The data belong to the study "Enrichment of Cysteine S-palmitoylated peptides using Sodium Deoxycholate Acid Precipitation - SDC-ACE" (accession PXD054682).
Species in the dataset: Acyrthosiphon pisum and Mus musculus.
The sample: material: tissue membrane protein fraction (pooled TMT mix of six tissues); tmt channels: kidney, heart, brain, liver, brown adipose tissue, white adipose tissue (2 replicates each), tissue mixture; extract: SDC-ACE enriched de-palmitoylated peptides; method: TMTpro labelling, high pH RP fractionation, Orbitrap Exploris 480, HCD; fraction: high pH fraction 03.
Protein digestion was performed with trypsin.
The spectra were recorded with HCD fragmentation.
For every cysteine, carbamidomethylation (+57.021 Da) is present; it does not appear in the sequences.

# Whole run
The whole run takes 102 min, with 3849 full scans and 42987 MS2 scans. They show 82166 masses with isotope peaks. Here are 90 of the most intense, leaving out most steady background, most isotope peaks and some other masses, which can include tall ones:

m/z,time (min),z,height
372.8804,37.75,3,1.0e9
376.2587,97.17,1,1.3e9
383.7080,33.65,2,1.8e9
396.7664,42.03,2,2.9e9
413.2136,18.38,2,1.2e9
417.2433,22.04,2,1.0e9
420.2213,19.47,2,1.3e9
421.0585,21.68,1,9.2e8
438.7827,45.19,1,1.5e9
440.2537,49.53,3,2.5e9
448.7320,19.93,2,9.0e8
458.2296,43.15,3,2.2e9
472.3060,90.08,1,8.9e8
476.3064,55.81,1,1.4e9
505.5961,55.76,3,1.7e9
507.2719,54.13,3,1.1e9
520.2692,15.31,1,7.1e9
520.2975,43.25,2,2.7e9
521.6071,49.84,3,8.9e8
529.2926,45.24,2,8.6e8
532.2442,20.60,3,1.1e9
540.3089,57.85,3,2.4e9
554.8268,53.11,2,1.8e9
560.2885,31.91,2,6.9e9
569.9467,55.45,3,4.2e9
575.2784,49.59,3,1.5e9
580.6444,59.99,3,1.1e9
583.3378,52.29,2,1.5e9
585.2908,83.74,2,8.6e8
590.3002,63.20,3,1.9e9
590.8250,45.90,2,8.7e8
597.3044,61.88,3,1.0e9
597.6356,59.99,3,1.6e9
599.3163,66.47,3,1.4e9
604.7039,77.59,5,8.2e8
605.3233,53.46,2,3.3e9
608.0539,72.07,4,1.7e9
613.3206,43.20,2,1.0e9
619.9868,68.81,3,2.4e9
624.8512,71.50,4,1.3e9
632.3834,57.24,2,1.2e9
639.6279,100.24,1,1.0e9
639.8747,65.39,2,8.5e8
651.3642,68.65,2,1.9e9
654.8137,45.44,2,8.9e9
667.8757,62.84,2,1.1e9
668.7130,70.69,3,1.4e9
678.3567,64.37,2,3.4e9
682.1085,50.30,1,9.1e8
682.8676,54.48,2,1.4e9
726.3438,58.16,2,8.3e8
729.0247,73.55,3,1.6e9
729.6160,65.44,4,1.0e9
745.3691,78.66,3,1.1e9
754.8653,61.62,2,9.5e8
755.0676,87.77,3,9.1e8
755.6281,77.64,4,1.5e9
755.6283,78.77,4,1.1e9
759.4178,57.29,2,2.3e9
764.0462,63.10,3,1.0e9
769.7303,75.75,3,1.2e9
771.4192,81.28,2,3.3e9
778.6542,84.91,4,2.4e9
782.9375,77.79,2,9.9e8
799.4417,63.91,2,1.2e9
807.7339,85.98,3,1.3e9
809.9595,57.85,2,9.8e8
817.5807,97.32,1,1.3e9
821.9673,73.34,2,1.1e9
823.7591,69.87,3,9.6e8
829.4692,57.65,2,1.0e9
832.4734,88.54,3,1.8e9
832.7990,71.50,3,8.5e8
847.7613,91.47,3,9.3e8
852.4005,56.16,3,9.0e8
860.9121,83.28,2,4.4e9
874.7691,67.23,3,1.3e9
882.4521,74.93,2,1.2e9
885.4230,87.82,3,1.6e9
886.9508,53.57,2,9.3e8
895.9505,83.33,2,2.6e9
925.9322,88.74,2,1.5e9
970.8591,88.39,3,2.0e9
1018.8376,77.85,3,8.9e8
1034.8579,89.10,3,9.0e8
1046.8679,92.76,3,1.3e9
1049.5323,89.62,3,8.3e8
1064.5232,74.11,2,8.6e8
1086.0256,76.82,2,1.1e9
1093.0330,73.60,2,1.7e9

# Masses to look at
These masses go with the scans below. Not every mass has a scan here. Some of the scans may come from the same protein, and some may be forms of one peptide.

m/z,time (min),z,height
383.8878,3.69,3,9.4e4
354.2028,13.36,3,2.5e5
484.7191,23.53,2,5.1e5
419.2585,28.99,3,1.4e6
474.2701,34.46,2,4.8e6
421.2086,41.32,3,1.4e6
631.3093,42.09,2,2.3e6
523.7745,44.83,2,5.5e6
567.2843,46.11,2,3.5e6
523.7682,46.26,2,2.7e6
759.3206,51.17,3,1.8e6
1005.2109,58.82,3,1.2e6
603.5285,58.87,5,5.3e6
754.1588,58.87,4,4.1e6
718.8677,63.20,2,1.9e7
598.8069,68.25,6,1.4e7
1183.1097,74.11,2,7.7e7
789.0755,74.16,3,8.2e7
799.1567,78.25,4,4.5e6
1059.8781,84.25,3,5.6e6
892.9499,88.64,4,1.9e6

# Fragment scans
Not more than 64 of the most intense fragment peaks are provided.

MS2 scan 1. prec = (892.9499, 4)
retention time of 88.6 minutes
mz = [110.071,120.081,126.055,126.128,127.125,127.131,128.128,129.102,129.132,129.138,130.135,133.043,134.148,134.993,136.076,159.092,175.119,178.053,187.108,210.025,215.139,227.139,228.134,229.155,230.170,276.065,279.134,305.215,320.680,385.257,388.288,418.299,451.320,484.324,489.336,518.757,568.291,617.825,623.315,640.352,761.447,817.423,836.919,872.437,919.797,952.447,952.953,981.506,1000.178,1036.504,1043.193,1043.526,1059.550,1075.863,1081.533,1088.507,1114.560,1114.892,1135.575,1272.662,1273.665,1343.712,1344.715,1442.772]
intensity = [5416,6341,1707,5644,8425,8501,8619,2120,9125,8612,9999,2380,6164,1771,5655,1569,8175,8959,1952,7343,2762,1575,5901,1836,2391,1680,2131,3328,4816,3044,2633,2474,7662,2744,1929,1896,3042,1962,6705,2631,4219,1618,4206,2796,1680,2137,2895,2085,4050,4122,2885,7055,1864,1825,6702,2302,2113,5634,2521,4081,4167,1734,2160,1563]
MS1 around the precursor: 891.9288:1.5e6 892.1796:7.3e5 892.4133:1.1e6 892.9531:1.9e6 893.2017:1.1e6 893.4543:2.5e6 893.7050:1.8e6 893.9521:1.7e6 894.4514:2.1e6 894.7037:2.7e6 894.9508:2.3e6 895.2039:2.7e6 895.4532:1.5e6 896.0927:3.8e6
Putative peptide: GGIVDEGALLRALQSGQCAGAALDVFTEEPPRDR
Assignment confidence: strong
From: D-3-phosphoglycerate dehydrogenase (Phgdh, Q61753)
Ion assignments: imm. F 120.081, imm. C(cam) 133.043, y1 175.119, b3 228.134, y5^2+ 320.680, y10^2+ 623.315, y5 640.352, y15^2+ 836.919, y16^2+ 872.437, y25^3+ 919.797, y17^2+ 952.447, y17^2+ M+1 952.953, y28^3+ 1000.178, y29^3+ 1043.193, y29^3+ M+1 1043.526, y30^3+ 1081.533, y20^2+ 1088.507, y31^3+ 1114.560, y31^3+ M+1 1114.892

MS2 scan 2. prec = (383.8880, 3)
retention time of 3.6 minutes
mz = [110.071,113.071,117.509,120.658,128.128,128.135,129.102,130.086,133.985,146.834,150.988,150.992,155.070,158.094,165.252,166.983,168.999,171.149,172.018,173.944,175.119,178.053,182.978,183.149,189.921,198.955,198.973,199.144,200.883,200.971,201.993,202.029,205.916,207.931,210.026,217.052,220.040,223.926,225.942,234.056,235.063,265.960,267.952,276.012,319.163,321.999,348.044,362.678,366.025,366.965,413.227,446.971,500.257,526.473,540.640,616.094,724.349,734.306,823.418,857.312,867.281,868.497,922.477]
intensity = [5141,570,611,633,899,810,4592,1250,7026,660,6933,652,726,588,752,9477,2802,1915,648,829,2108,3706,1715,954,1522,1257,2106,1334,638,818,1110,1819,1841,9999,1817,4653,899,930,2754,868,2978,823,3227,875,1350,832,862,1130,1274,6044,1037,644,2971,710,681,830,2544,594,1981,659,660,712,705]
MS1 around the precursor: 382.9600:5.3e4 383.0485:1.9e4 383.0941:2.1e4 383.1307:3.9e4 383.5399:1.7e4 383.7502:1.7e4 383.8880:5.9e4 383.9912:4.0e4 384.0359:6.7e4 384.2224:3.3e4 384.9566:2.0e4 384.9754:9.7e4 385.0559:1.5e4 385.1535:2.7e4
Putative peptide: KVVVSHSTHR
Assignment confidence: very strong
From: Eukaryotic translation initiation factor 3 subunit M (Eif3m, Q99JX4)
Ion assignments: imm. H 110.071, y1-NH3 158.094, y1 175.119, y5^2+ 319.163, y6^2+ 362.678, y3 413.227, y4 500.257, y6 724.349, y7 823.418

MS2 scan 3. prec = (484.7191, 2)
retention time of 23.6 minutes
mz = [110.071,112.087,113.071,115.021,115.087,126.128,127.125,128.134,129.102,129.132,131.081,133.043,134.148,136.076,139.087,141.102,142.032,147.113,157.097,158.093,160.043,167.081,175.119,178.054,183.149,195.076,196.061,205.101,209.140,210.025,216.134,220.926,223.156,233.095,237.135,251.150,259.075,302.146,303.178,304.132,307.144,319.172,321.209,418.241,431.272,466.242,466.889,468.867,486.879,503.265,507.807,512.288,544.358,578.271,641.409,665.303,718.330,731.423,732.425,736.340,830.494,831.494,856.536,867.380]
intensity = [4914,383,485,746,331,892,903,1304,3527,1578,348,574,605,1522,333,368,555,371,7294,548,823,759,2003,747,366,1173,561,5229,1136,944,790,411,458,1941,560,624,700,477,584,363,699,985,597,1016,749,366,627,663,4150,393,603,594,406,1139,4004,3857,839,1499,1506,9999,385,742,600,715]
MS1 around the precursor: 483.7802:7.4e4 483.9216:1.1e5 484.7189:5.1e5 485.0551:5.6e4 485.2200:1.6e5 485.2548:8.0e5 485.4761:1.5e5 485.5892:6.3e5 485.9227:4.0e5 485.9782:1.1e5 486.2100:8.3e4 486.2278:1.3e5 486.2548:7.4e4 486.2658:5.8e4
Putative peptide: TMASCVGSR
Assignment confidence: very strong
From: Phosphatidylserine synthase (mKIAA0024, Q6A0E5)
Ion assignments: imm. R-NH3 112.087, imm. C(cam) 133.043, y1-NH3 158.093, y1 175.119, a2 205.101, b2 233.095, y3-NH3 302.146, b3 304.132, y3 319.172, y4 418.241, y5 578.271, y6 665.303, y7-H2O 718.330, y7 736.340, y8 867.380
Likely also present: EM(ox)YSASKPLKGAR (3+), giving y3 303.178, y4 431.272, y5 544.358, y6 641.409, y8 856.536

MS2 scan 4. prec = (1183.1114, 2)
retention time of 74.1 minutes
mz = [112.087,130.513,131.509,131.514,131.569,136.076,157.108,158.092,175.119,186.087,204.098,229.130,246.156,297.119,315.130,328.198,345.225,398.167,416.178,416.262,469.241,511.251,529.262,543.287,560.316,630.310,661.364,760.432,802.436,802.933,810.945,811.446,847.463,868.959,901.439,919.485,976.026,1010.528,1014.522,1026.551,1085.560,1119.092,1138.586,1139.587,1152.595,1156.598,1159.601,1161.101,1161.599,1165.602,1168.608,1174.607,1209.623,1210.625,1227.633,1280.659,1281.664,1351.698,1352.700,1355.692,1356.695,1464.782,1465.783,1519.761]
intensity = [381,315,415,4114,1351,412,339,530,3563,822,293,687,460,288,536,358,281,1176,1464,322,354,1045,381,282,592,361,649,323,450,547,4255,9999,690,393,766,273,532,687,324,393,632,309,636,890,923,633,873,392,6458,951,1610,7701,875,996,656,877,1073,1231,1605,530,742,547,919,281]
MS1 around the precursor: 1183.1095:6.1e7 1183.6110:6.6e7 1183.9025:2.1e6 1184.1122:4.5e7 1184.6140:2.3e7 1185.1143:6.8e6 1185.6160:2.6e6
Putative peptide: (ac)-SGQTLTDRIAAAQYSVTGSAVAR
Assignment confidence: very strong
From: Clathrin coat assembly protein AP180 (Snap91, Q61548)
Ion assignments: imm. R-NH3 112.087, imm. Y 136.076, y1-H2O 157.108, y1-NH3 158.092, y1 175.119, internal GQ 186.087, y2-NH3 229.130, y2 246.156, b3-H2O 297.119, b3 315.130, y3-NH3 328.198, y3 345.225, b4-H2O 398.167, b4 416.178, y4 416.262, b5-H2O 511.251, b5 529.262, y6-NH3 543.287, y6 560.316, b6 630.310, y7 661.364, y8 760.432, y16-NH3^2+ 802.436, y16-NH3^2+ M+1 802.933, y16^2+ 810.945, y9 847.463, b8 901.439, y10 1010.528, b9 1014.522, b10 1085.560, y11 1138.586, y11 M+1 1139.587, b11 1156.598, precursor-NH3^2+ 1174.607, y12 1209.623, y12 M+1 1210.625, b12 1227.633, y13 1280.659, y13 M+1 1281.664, y14 1351.698, y14 M+1 1352.700, b13 1355.692, b13 M+1 1356.695, y15 1464.782, y15 M+1 1465.783

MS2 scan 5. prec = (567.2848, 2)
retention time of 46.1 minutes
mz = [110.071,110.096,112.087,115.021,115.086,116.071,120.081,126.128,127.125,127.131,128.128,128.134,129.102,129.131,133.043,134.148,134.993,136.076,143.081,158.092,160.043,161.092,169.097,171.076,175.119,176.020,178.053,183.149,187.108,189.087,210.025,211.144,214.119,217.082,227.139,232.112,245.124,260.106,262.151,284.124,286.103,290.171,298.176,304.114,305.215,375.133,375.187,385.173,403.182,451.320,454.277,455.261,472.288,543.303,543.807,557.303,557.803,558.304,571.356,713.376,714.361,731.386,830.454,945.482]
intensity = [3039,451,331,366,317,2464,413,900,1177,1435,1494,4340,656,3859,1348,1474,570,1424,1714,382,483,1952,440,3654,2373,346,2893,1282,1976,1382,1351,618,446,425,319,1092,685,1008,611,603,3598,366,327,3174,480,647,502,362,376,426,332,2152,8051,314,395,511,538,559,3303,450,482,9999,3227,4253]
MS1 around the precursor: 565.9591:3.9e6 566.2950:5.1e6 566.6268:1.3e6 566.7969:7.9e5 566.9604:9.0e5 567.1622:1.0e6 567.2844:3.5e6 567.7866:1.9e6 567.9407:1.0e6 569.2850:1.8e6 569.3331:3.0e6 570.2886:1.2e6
Putative peptide: STDVCVPISR
Assignment confidence: very strong
From: Probable D-lactate dehydrogenase, mitochondrial (Ldhd, Q7TNG8)
Ion assignments: imm. R-NH3 112.087, imm. C(cam) 133.043, y1-NH3 158.092, a2 161.092, b2-H2O 171.076, y1 175.119, internal PI-CO 183.149, b2 189.087, internal PI 211.144, internal TD 217.082, internal VC-CO 232.112, y2-NH3 245.124, internal VC 260.106, y2 262.151, b3-H2O 286.103, internal PIS 298.176, b3 304.114, internal DVC 375.133, a4 375.187, b4-H2O 385.173, b4 403.182, y4-H2O 454.277, y4-NH3 455.261, y4 472.288, y5 571.356, y6-H2O 713.376, y6-NH3 714.361, y6 731.386, y7 830.454, y8 945.482

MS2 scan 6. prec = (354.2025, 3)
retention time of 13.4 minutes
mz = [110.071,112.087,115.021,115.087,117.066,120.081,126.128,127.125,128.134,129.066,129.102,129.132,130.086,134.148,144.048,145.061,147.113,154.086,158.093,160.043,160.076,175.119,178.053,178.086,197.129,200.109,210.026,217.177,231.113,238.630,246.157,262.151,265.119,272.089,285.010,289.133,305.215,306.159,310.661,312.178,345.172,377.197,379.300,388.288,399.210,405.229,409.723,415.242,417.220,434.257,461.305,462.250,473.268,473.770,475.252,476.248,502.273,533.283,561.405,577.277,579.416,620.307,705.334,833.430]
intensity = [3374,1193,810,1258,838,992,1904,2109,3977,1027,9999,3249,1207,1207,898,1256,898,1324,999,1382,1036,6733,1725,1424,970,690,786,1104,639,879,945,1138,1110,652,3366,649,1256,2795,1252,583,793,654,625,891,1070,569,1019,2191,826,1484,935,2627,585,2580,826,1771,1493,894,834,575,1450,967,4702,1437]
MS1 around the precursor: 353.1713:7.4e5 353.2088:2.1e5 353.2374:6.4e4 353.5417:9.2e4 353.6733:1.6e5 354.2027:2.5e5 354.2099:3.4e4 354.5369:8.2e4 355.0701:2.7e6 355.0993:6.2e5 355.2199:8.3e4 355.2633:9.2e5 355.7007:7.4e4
Putative peptide: VKKGADGVMR
Assignment confidence: very strong
From: Clathrin coat assembly protein AP180 (Snap91, Q61548)
Ion assignments: imm. R-NH3 112.087, y1-NH3 158.093, y1 175.119, y2-NH3 289.133, y2 306.159, y3 405.229, y8^2+ 417.220, y4 462.250, y5 577.277, y7 705.334, y8 833.430

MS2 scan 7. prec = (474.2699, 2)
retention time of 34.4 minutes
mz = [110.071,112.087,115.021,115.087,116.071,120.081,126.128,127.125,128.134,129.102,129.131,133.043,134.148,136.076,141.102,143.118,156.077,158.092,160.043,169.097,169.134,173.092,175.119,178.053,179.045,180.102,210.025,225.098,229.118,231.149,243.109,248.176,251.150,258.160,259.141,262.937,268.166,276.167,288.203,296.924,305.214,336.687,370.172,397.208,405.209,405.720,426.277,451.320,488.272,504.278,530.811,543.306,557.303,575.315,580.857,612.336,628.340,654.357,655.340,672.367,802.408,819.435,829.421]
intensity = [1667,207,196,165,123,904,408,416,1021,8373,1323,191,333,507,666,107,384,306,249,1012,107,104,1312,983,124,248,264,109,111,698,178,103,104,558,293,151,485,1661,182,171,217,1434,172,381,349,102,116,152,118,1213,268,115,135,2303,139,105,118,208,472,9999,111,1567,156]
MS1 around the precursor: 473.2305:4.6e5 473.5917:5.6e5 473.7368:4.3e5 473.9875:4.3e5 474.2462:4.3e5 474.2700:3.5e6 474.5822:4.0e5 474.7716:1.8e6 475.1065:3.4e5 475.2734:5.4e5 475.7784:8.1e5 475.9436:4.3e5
Putative peptide: KFPAVETR
Assignment confidence: very strong
From: Nck-associated protein 1 (Nckap1, P28660)
Ion assignments: imm. R-NH3 112.087, imm. F 120.081, internal PA-CO 141.102, y1-NH3 158.092, internal PA 169.097, y1 175.119, internal VE 229.118, a2 248.176, b2-H2O 258.160, b2-NH3 259.141, internal PAV 268.166, b6^2+ 336.687, internal PAVE 397.208, y3 405.209, y4 504.278, y5-H2O 557.303, y5 575.315, b6-H2O 654.357, b6-NH3 655.340, b6 672.367, y7-NH3 802.408, y7 819.435

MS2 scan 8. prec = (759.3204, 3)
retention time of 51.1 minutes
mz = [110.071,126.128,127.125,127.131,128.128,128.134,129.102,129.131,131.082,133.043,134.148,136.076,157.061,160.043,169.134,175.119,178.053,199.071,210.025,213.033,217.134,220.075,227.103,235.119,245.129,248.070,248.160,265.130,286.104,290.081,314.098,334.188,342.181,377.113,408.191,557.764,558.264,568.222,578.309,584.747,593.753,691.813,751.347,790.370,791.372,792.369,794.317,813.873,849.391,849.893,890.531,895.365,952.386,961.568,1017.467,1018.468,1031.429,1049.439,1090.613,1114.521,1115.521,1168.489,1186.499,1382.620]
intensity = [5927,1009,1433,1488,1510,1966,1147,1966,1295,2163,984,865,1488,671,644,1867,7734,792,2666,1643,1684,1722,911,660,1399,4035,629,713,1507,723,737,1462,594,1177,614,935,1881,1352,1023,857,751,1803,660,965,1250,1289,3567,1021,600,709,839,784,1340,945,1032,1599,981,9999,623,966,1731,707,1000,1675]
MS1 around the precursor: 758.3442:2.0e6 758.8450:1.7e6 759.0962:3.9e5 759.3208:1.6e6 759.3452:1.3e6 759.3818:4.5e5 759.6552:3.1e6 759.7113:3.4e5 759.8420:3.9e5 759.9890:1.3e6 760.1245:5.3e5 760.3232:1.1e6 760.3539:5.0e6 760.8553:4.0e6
Putative peptide: SCESDAPFPVHPGTPECCTK
Assignment confidence: very strong
From: Vitamin D-binding protein (Gc, P21614)
Ion assignments: imm. H 110.071, y1-H2O 129.102, imm. C(cam) 133.043, internal PF-CO 217.134, a2 220.075, internal PE 227.103, internal HP 235.119, internal PF 245.129, b2 248.070, y2 248.160, internal CE 290.081, internal PVH 334.188, internal PFP 342.181, b3 377.113, y3 408.191, y4 568.222, internal PFPVH 578.309, y10-H2O^2+ 584.747, y10^2+ 593.753, y12^2+ 691.813, y6 794.317, y14^2+ 813.873, y15^2+ 849.391, y15^2+ M+1 849.893, y7 895.365, y8 952.386, y9-H2O 1031.429, y9 1049.439, y10-H2O 1168.489, y10 1186.499, y12 1382.620

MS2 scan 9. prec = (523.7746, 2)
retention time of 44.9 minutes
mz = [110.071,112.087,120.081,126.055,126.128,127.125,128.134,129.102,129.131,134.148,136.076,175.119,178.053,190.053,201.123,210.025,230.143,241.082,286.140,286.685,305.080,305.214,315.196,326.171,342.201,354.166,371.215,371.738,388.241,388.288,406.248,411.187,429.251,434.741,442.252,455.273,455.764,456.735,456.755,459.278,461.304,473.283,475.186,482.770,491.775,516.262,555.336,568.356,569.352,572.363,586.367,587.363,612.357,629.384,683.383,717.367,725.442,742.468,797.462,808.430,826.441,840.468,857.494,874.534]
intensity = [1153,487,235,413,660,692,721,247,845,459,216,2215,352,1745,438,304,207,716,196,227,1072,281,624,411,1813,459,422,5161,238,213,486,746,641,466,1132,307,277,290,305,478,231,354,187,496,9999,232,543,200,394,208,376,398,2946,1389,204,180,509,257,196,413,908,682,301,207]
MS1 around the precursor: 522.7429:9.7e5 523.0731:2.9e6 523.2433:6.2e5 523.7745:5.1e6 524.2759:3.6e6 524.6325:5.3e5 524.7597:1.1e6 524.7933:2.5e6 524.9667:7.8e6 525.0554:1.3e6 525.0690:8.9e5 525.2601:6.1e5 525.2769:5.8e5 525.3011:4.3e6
Putative peptide: (ac)-M(ox)DLGLAGRR
Assignment confidence: very strong
From: L-xylulose reductase (Dcxr, Q91X52)
Ion assignments: imm. R-NH3 112.087, y1 175.119, b1 190.053, y4^2+ 230.143, b2-CH4SO 241.082, internal DLG 286.140, y5^2+ 286.685, b2 305.080, y6^2+ 315.196, b3-CH4SO 354.166, y3-NH3 371.215, y7^2+ 371.738, y3 388.241, b4-CH4SO 411.187, y8^2+ 429.251, y4-NH3 442.252, y4 459.278, b4 475.186, precursor-CH4SO^2+ 491.775, y5-NH3 555.336, y5 572.363, y6-NH3 612.357, y6 629.384, y7-NH3 725.442, y7 742.468, b8-CH4SO 808.430, y8-NH3 840.468, y8 857.494

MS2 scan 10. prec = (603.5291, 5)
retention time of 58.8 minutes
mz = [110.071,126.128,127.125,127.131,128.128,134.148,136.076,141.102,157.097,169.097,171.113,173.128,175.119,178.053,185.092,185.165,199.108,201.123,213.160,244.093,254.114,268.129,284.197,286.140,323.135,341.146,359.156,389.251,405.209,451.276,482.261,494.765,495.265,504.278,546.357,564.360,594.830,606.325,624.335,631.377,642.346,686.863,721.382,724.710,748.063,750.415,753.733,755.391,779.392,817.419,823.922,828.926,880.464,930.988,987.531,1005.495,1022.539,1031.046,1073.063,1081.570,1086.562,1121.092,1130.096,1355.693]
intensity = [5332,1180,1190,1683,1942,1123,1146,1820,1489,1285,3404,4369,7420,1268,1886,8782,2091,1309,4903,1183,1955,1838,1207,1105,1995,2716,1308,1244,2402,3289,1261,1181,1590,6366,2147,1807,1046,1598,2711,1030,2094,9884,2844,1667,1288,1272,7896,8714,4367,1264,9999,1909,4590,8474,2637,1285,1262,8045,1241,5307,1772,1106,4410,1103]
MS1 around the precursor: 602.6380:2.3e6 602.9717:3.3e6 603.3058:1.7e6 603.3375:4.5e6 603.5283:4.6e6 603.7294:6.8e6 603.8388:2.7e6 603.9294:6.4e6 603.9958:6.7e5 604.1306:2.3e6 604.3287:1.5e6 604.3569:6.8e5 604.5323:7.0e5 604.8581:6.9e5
Putative peptide: VIAPSSSLPTSLTIHHPRESSNVVVTER
Assignment confidence: very strong
From: Desmoglein-1 (DSG1, Q02413, Homo sapiens), a common contaminant
Ion assignments: imm. H 110.071, internal AP-CO 141.102, internal PS-CO 157.097, internal AP 169.097, internal PT-CO 171.113, internal SL-CO 173.128, y1 175.119, internal PS 185.092, a2 185.165, internal PT 199.108, internal SL 201.123, b2 213.160, internal PTS-H2O 268.129, b3 284.197, internal PTS 286.140, internal PSSS 359.156, y3 405.209, y4 504.278, b7-H2O 624.335, b7 642.346, y12^2+ 686.863, y19^3+ 721.382, y20^3+ 753.733, y13^2+ 755.391, y14^2+ 823.922, y15^2+ 880.464, y16^2+ 930.988, y17^2+ 987.531, y18^2+ 1031.046, y19-NH3^2+ 1073.063, y19^2+ 1081.570, y20-H2O^2+ 1121.092, y20^2+ 1130.096, y12-NH3 1355.693

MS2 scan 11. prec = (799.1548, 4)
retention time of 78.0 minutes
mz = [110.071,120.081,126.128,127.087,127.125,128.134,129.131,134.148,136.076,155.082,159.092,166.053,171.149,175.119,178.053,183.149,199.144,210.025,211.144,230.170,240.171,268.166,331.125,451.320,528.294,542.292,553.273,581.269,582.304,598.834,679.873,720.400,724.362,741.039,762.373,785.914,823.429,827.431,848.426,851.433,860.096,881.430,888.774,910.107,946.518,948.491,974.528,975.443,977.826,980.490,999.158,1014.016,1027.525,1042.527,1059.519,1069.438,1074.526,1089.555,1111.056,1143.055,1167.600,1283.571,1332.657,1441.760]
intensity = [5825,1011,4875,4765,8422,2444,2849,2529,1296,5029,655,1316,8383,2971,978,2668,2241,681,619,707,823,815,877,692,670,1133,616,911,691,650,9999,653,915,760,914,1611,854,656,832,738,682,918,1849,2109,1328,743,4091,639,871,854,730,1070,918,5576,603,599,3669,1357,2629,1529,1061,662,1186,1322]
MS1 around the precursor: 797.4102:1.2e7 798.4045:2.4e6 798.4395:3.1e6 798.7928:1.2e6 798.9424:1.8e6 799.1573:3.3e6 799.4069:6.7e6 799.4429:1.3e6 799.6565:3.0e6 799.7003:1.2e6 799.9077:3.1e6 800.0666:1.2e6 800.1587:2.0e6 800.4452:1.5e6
Putative peptide: VVGPISGADLHGM(ox)LEMPDLRDGSNVIVTER
Assignment confidence: weak
Other possibilities: VVGPISGADLHGMLEM(ox)PDLRDGSNVIVTER (very weak)
Positional isomers that this scan does not fully resolve.
From: Desmoglein-1 (DSG1, Q02413, Homo sapiens), a common contaminant
Ion assignments for the leading candidate: imm. H 110.071, a2 171.149, y1 175.119, b2 199.144, internal GPI 268.166, internal SGAD 331.125, y12^2+ 679.873, y20^3+ 762.373, y14^2+ 785.914, y15^2+ 851.433, y25^3+ 910.107, y9 974.528, y28^3+ 999.158, y19-CH4SO^2+ 1042.527, y19^2+ 1074.526, y10 1089.555, y20-CH4SO^2+ 1111.056, y20^2+ 1143.055

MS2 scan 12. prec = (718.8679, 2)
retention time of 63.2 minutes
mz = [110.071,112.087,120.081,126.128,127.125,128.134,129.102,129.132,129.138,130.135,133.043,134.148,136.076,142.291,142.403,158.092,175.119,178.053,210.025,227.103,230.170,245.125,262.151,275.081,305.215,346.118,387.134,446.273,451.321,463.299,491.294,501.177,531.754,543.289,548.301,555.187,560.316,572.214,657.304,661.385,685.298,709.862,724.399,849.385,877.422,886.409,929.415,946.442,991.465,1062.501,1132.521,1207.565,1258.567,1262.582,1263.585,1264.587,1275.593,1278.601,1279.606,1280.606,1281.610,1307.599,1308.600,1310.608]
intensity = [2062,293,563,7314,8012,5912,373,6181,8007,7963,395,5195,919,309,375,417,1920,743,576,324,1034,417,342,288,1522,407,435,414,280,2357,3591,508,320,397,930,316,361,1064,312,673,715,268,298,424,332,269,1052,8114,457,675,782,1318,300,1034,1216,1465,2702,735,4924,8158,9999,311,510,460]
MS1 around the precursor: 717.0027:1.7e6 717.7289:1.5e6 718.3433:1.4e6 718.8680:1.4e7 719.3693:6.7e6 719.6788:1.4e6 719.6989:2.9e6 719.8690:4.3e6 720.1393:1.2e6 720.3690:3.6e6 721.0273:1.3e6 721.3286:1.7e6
Putative peptide: unknown

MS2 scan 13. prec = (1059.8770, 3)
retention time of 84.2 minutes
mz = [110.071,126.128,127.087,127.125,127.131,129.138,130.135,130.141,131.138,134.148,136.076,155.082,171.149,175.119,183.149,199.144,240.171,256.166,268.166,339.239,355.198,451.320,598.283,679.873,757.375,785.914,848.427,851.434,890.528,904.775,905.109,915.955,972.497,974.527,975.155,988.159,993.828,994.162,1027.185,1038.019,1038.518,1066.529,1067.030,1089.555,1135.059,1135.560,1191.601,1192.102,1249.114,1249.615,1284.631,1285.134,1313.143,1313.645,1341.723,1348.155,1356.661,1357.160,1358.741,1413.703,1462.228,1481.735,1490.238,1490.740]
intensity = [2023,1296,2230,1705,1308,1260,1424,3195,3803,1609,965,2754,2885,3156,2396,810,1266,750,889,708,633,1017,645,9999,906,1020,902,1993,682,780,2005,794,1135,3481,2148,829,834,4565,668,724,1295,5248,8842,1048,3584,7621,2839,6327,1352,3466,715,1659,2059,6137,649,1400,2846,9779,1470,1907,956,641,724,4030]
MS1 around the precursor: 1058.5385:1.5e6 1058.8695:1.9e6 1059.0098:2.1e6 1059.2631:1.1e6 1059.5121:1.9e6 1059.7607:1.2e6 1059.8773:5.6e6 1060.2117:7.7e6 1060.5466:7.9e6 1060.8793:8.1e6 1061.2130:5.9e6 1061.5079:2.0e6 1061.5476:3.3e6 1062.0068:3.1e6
Putative peptide: VVGPISGADLHGMLEMPDLRDGSNVIVTER
Assignment confidence: very strong
From: Desmoglein-1 (DSG1, Q02413, Homo sapiens), a common contaminant
Ion assignments: imm. H 110.071, a2 171.149, y1 175.119, b2 199.144, b3 256.166, internal GPI 268.166, internal GPIS 355.198, y12^2+ 679.873, y14^2+ 785.914, y15^2+ 851.434, y16^2+ 915.955, y17^2+ 972.497, y9 974.527, y28^3+ 993.828, y18^2+ 1038.019, y18^2+ M+1 1038.518, y19^2+ 1066.529, y19^2+ M+1 1067.030, y10 1089.555, y20^2+ 1135.059, y20^2+ M+1 1135.560, y21^2+ 1191.601, y21^2+ M+1 1192.102, y22^2+ 1249.114, y22^2+ M+1 1249.615, y23^2+ 1284.631, y23^2+ M+1 1285.134, y24^2+ 1313.143, y24^2+ M+1 1313.645, y12-NH3 1341.723, y25-NH3^2+ 1348.155, y25^2+ 1356.661, y12 1358.741, y28-NH3^2+ 1481.735, y28^2+ 1490.238

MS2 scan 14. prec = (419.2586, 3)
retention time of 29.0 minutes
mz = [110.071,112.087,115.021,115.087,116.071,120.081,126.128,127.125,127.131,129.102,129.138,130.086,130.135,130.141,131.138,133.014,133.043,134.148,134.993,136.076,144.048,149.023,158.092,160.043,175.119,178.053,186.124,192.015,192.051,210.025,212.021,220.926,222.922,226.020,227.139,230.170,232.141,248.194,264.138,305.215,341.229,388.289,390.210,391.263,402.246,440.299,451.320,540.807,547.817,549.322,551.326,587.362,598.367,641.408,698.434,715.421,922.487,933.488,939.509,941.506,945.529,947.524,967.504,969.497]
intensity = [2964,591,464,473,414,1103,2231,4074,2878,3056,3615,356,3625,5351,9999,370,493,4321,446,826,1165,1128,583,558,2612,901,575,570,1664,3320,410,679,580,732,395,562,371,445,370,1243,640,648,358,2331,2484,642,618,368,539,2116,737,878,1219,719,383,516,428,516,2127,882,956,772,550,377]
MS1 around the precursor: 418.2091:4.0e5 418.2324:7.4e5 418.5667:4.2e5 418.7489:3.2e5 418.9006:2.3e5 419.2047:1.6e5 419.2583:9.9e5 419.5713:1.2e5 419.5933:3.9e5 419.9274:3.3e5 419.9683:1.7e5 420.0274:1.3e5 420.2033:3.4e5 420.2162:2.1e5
Putative peptide: RALVTGAGKGIGR
Assignment confidence: strong
From: L-xylulose reductase (Dcxr, Q91X52) (or a close relative)
Ion assignments: imm. R-NH3 112.087, y1-NH3 158.092, y1 175.119, y2 232.141, b3 341.229, y4 402.246, b4 440.299, y6 587.362, b6 598.367, y8 715.421

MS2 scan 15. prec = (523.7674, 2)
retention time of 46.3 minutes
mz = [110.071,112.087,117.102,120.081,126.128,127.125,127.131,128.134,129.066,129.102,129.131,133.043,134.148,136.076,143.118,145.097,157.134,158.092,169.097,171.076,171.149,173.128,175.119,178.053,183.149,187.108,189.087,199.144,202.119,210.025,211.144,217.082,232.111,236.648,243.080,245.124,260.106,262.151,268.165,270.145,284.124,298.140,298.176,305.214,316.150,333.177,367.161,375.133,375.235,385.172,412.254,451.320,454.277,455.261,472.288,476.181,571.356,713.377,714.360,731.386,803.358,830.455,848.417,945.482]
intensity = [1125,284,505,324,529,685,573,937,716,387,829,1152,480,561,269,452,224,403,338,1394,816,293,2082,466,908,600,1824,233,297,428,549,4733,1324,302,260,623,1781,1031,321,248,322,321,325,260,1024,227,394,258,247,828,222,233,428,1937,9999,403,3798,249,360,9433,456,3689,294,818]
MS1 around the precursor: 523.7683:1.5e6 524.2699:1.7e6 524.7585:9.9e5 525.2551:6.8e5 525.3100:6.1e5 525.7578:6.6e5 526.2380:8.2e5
Compared with scan 5, the neutral mass is about 87.03 Da lighter. The peaks in common include scan 5's y1, y2, y4, y5, y6, y7 and y8. Moved by the same mass: that scan's b3 to 217.082 (b2 here), b4 to 316.150 (b3 here).
Putative peptide: TDVCVPISR
Assignment confidence: very strong
From: Probable D-lactate dehydrogenase, mitochondrial (Ldhd, Q7TNG8)
Ion assignments: imm. R-NH3 112.087, imm. C(cam) 133.043, y1-NH3 158.092, y1 175.119, internal PI-CO 183.149, a2 189.087, internal PI 211.144, b2 217.082, internal VC-CO 232.111, y4^2+ 236.648, y2-NH3 245.124, internal VC 260.106, y2 262.151, b3-H2O 298.140, internal PIS 298.176, b3 316.150, internal DVC 375.133, y3 375.235, y4-H2O 454.277, y4-NH3 455.261, y4 472.288, b4 476.181, y5 571.356, y6-H2O 713.377, y6-NH3 714.360, y6 731.386, y7 830.455, y8 945.482

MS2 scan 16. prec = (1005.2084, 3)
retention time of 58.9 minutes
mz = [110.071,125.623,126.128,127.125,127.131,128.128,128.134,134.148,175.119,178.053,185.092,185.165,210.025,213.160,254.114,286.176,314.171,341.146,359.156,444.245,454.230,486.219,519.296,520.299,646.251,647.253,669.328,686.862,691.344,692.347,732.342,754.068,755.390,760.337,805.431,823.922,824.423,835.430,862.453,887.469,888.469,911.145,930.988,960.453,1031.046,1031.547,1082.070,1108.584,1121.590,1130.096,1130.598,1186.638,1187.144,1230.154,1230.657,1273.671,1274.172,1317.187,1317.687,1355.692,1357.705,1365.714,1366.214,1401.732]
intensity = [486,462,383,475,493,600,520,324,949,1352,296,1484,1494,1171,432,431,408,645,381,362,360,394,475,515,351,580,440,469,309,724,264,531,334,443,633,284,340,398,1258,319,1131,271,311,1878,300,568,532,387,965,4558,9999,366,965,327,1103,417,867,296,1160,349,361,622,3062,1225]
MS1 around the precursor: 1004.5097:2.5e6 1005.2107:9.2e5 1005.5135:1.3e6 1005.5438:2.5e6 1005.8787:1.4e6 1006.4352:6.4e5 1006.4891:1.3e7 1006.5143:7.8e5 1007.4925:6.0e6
The same neutral mass as scan 10, in a different charge state and at about the same time. Shared peaks include scan 10's b2, y1, y12^2+, y13^2+, y14^2+, y16^2+, y18^2+ and y20^2+.
Putative peptide: VIAPSSSLPTSLTIHHPRESSNVVVTER
Assignment confidence: strong
From: Desmoglein-1 (DSG1, Q02413, Homo sapiens), a common contaminant
Ion assignments: imm. H 110.071, y1 175.119, a2 185.165, b2 213.160, internal PSSS 359.156, y12^2+ 686.862, y13^2+ 755.390, y14^2+ 823.922, y14^2+ M+1 824.423, y16^2+ 930.988, y18^2+ 1031.046, y18^2+ M+1 1031.547, y20-NH3^2+ 1121.590, y20^2+ 1130.096, y20^2+ M+1 1130.598, y21^2+ 1186.638, y21^2+ M+1 1187.144, y22^2+ 1230.154, y23^2+ 1273.671, y23^2+ M+1 1274.172, y24^2+ 1317.187, y12-NH3 1355.692, y25^2+ 1365.714

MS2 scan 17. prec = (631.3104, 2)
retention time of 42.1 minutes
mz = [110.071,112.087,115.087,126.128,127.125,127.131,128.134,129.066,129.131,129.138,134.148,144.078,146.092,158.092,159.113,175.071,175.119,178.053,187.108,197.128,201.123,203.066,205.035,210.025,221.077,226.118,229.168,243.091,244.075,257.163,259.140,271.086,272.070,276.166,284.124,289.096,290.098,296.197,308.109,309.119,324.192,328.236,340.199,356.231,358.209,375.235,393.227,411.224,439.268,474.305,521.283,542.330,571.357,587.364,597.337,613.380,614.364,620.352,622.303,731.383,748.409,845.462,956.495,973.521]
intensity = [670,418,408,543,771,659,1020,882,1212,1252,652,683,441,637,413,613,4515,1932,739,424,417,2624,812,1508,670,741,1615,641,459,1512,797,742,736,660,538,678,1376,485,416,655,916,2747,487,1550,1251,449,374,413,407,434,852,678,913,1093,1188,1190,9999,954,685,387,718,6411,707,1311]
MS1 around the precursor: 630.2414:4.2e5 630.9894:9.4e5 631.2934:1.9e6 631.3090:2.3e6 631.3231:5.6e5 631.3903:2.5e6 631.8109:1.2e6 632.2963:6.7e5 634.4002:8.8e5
Putative peptide: QCQPQVQAFR
Assignment confidence: very strong
From: Cytochrome c oxidase assembly factor 4 homolog, mitochondrial (COA4, Q8BT51)
Ion assignments: imm. R-NH3 112.087, y1-NH3 158.092, y1 175.119, b2-H2O 271.086, b2-NH3 272.070, b2 289.096, y3 393.227, y4 521.283, y5 620.352, precursor-H2O^2+ 622.303, y6-NH3 731.383, y6 748.409, y7 845.462, y8-NH3 956.495, y8 973.521

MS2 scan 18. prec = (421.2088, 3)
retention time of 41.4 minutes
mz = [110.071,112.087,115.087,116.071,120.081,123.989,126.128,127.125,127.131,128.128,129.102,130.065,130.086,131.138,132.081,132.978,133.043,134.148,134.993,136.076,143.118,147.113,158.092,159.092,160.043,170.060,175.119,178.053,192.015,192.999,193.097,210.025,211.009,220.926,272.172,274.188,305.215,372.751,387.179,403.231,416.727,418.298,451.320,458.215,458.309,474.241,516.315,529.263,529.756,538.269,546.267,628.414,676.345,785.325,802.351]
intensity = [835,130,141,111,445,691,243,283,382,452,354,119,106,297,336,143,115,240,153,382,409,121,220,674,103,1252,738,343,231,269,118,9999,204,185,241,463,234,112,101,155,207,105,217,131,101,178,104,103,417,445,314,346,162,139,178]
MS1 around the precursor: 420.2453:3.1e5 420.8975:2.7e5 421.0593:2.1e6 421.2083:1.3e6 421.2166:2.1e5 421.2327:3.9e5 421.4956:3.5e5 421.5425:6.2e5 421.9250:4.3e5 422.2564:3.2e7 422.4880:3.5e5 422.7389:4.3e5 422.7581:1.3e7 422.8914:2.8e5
Putative peptide: WQDRCLEVR
Assignment confidence: very strong
From: WD repeat-containing protein 7 (Wdr7, Q920I9)
Ion assignments: imm. R-NH3 112.087, imm. C(cam) 133.043, y1-NH3 158.092, imm. W 159.092, y1 175.119, y2 274.188, y3 403.231, y6^2+ 416.727, y7^2+ 474.241, y4 516.315, y8-H2O^2+ 529.263, y8-NH3^2+ 529.756, y8^2+ 538.269, y5 676.345

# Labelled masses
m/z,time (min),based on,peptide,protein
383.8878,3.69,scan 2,KVVVSHSTHR,Eif3m
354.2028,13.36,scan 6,VKKGADGVMR,Snap91
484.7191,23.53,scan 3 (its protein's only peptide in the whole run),TMASCVGSR,Phosphatidylserine synthase (Q6A0E5) (rests on one peptide)
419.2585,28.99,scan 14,RALVTGAGKGIGR,Dcxr (or a close relative)
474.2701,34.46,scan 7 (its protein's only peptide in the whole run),KFPAVETR,Nckap1 (rests on one peptide)
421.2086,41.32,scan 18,WQDRCLEVR,Wdr7
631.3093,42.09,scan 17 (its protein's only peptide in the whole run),QCQPQVQAFR,COA4 (rests on one peptide)
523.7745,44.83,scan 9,(ac)-M(ox)DLGLAGRR,Dcxr
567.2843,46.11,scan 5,STDVCVPISR,Ldhd
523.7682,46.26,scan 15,TDVCVPISR,Ldhd
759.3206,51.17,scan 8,SCESDAPFPVHPGTPECCTK,Gc
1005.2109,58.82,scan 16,VIAPSSSLPTSLTIHHPRESSNVVVTER,"DSG1 of Homo sapiens, a contaminant"
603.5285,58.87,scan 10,VIAPSSSLPTSLTIHHPRESSNVVVTER,"DSG1 of Homo sapiens, a contaminant"
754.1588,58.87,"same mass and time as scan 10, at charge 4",VIAPSSSLPTSLTIHHPRESSNVVVTER,"DSG1 of Homo sapiens, a contaminant"
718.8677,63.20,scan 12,not assigned,-
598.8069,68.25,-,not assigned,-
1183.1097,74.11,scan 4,(ac)-SGQTLTDRIAAAQYSVTGSAVAR,Snap91
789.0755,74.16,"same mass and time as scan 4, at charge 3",(ac)-SGQTLTDRIAAAQYSVTGSAVAR,Snap91
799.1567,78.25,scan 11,VVGPISGADLHGM(ox)LEMPDLRDGSNVIVTER (site uncertain),"DSG1 of Homo sapiens, a contaminant"
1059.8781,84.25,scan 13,VVGPISGADLHGMLEMPDLRDGSNVIVTER,"DSG1 of Homo sapiens, a contaminant"
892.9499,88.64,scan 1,GGIVDEGALLRALQSGQCAGAALDVFTEEPPRDR,Phgdh

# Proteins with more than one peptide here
- Scans 4 and 6: 2 peptides of Clathrin coat assembly protein AP180 (Snap91, Q61548). These scans cover residues 2-24 and 148-157 of its 901 residues.
- Scans 5 and 15: 2 peptides of Probable D-lactate dehydrogenase, mitochondrial (Ldhd, Q7TNG8). These scans cover residues 365-374 of its 484 residues.
- Scans 9 and 14: 2 peptides of L-xylulose reductase (Dcxr, Q91X52). These scans cover residues 1-21 of its 244 residues. 1 of the peptides could also come from a close relative.
- Scans 10, 11, 13 and 16: 2 peptides of Desmoglein-1 (DSG1, Q02413, Homo sapiens), a common contaminant. These scans cover residues 868-925 of its 1049 residues.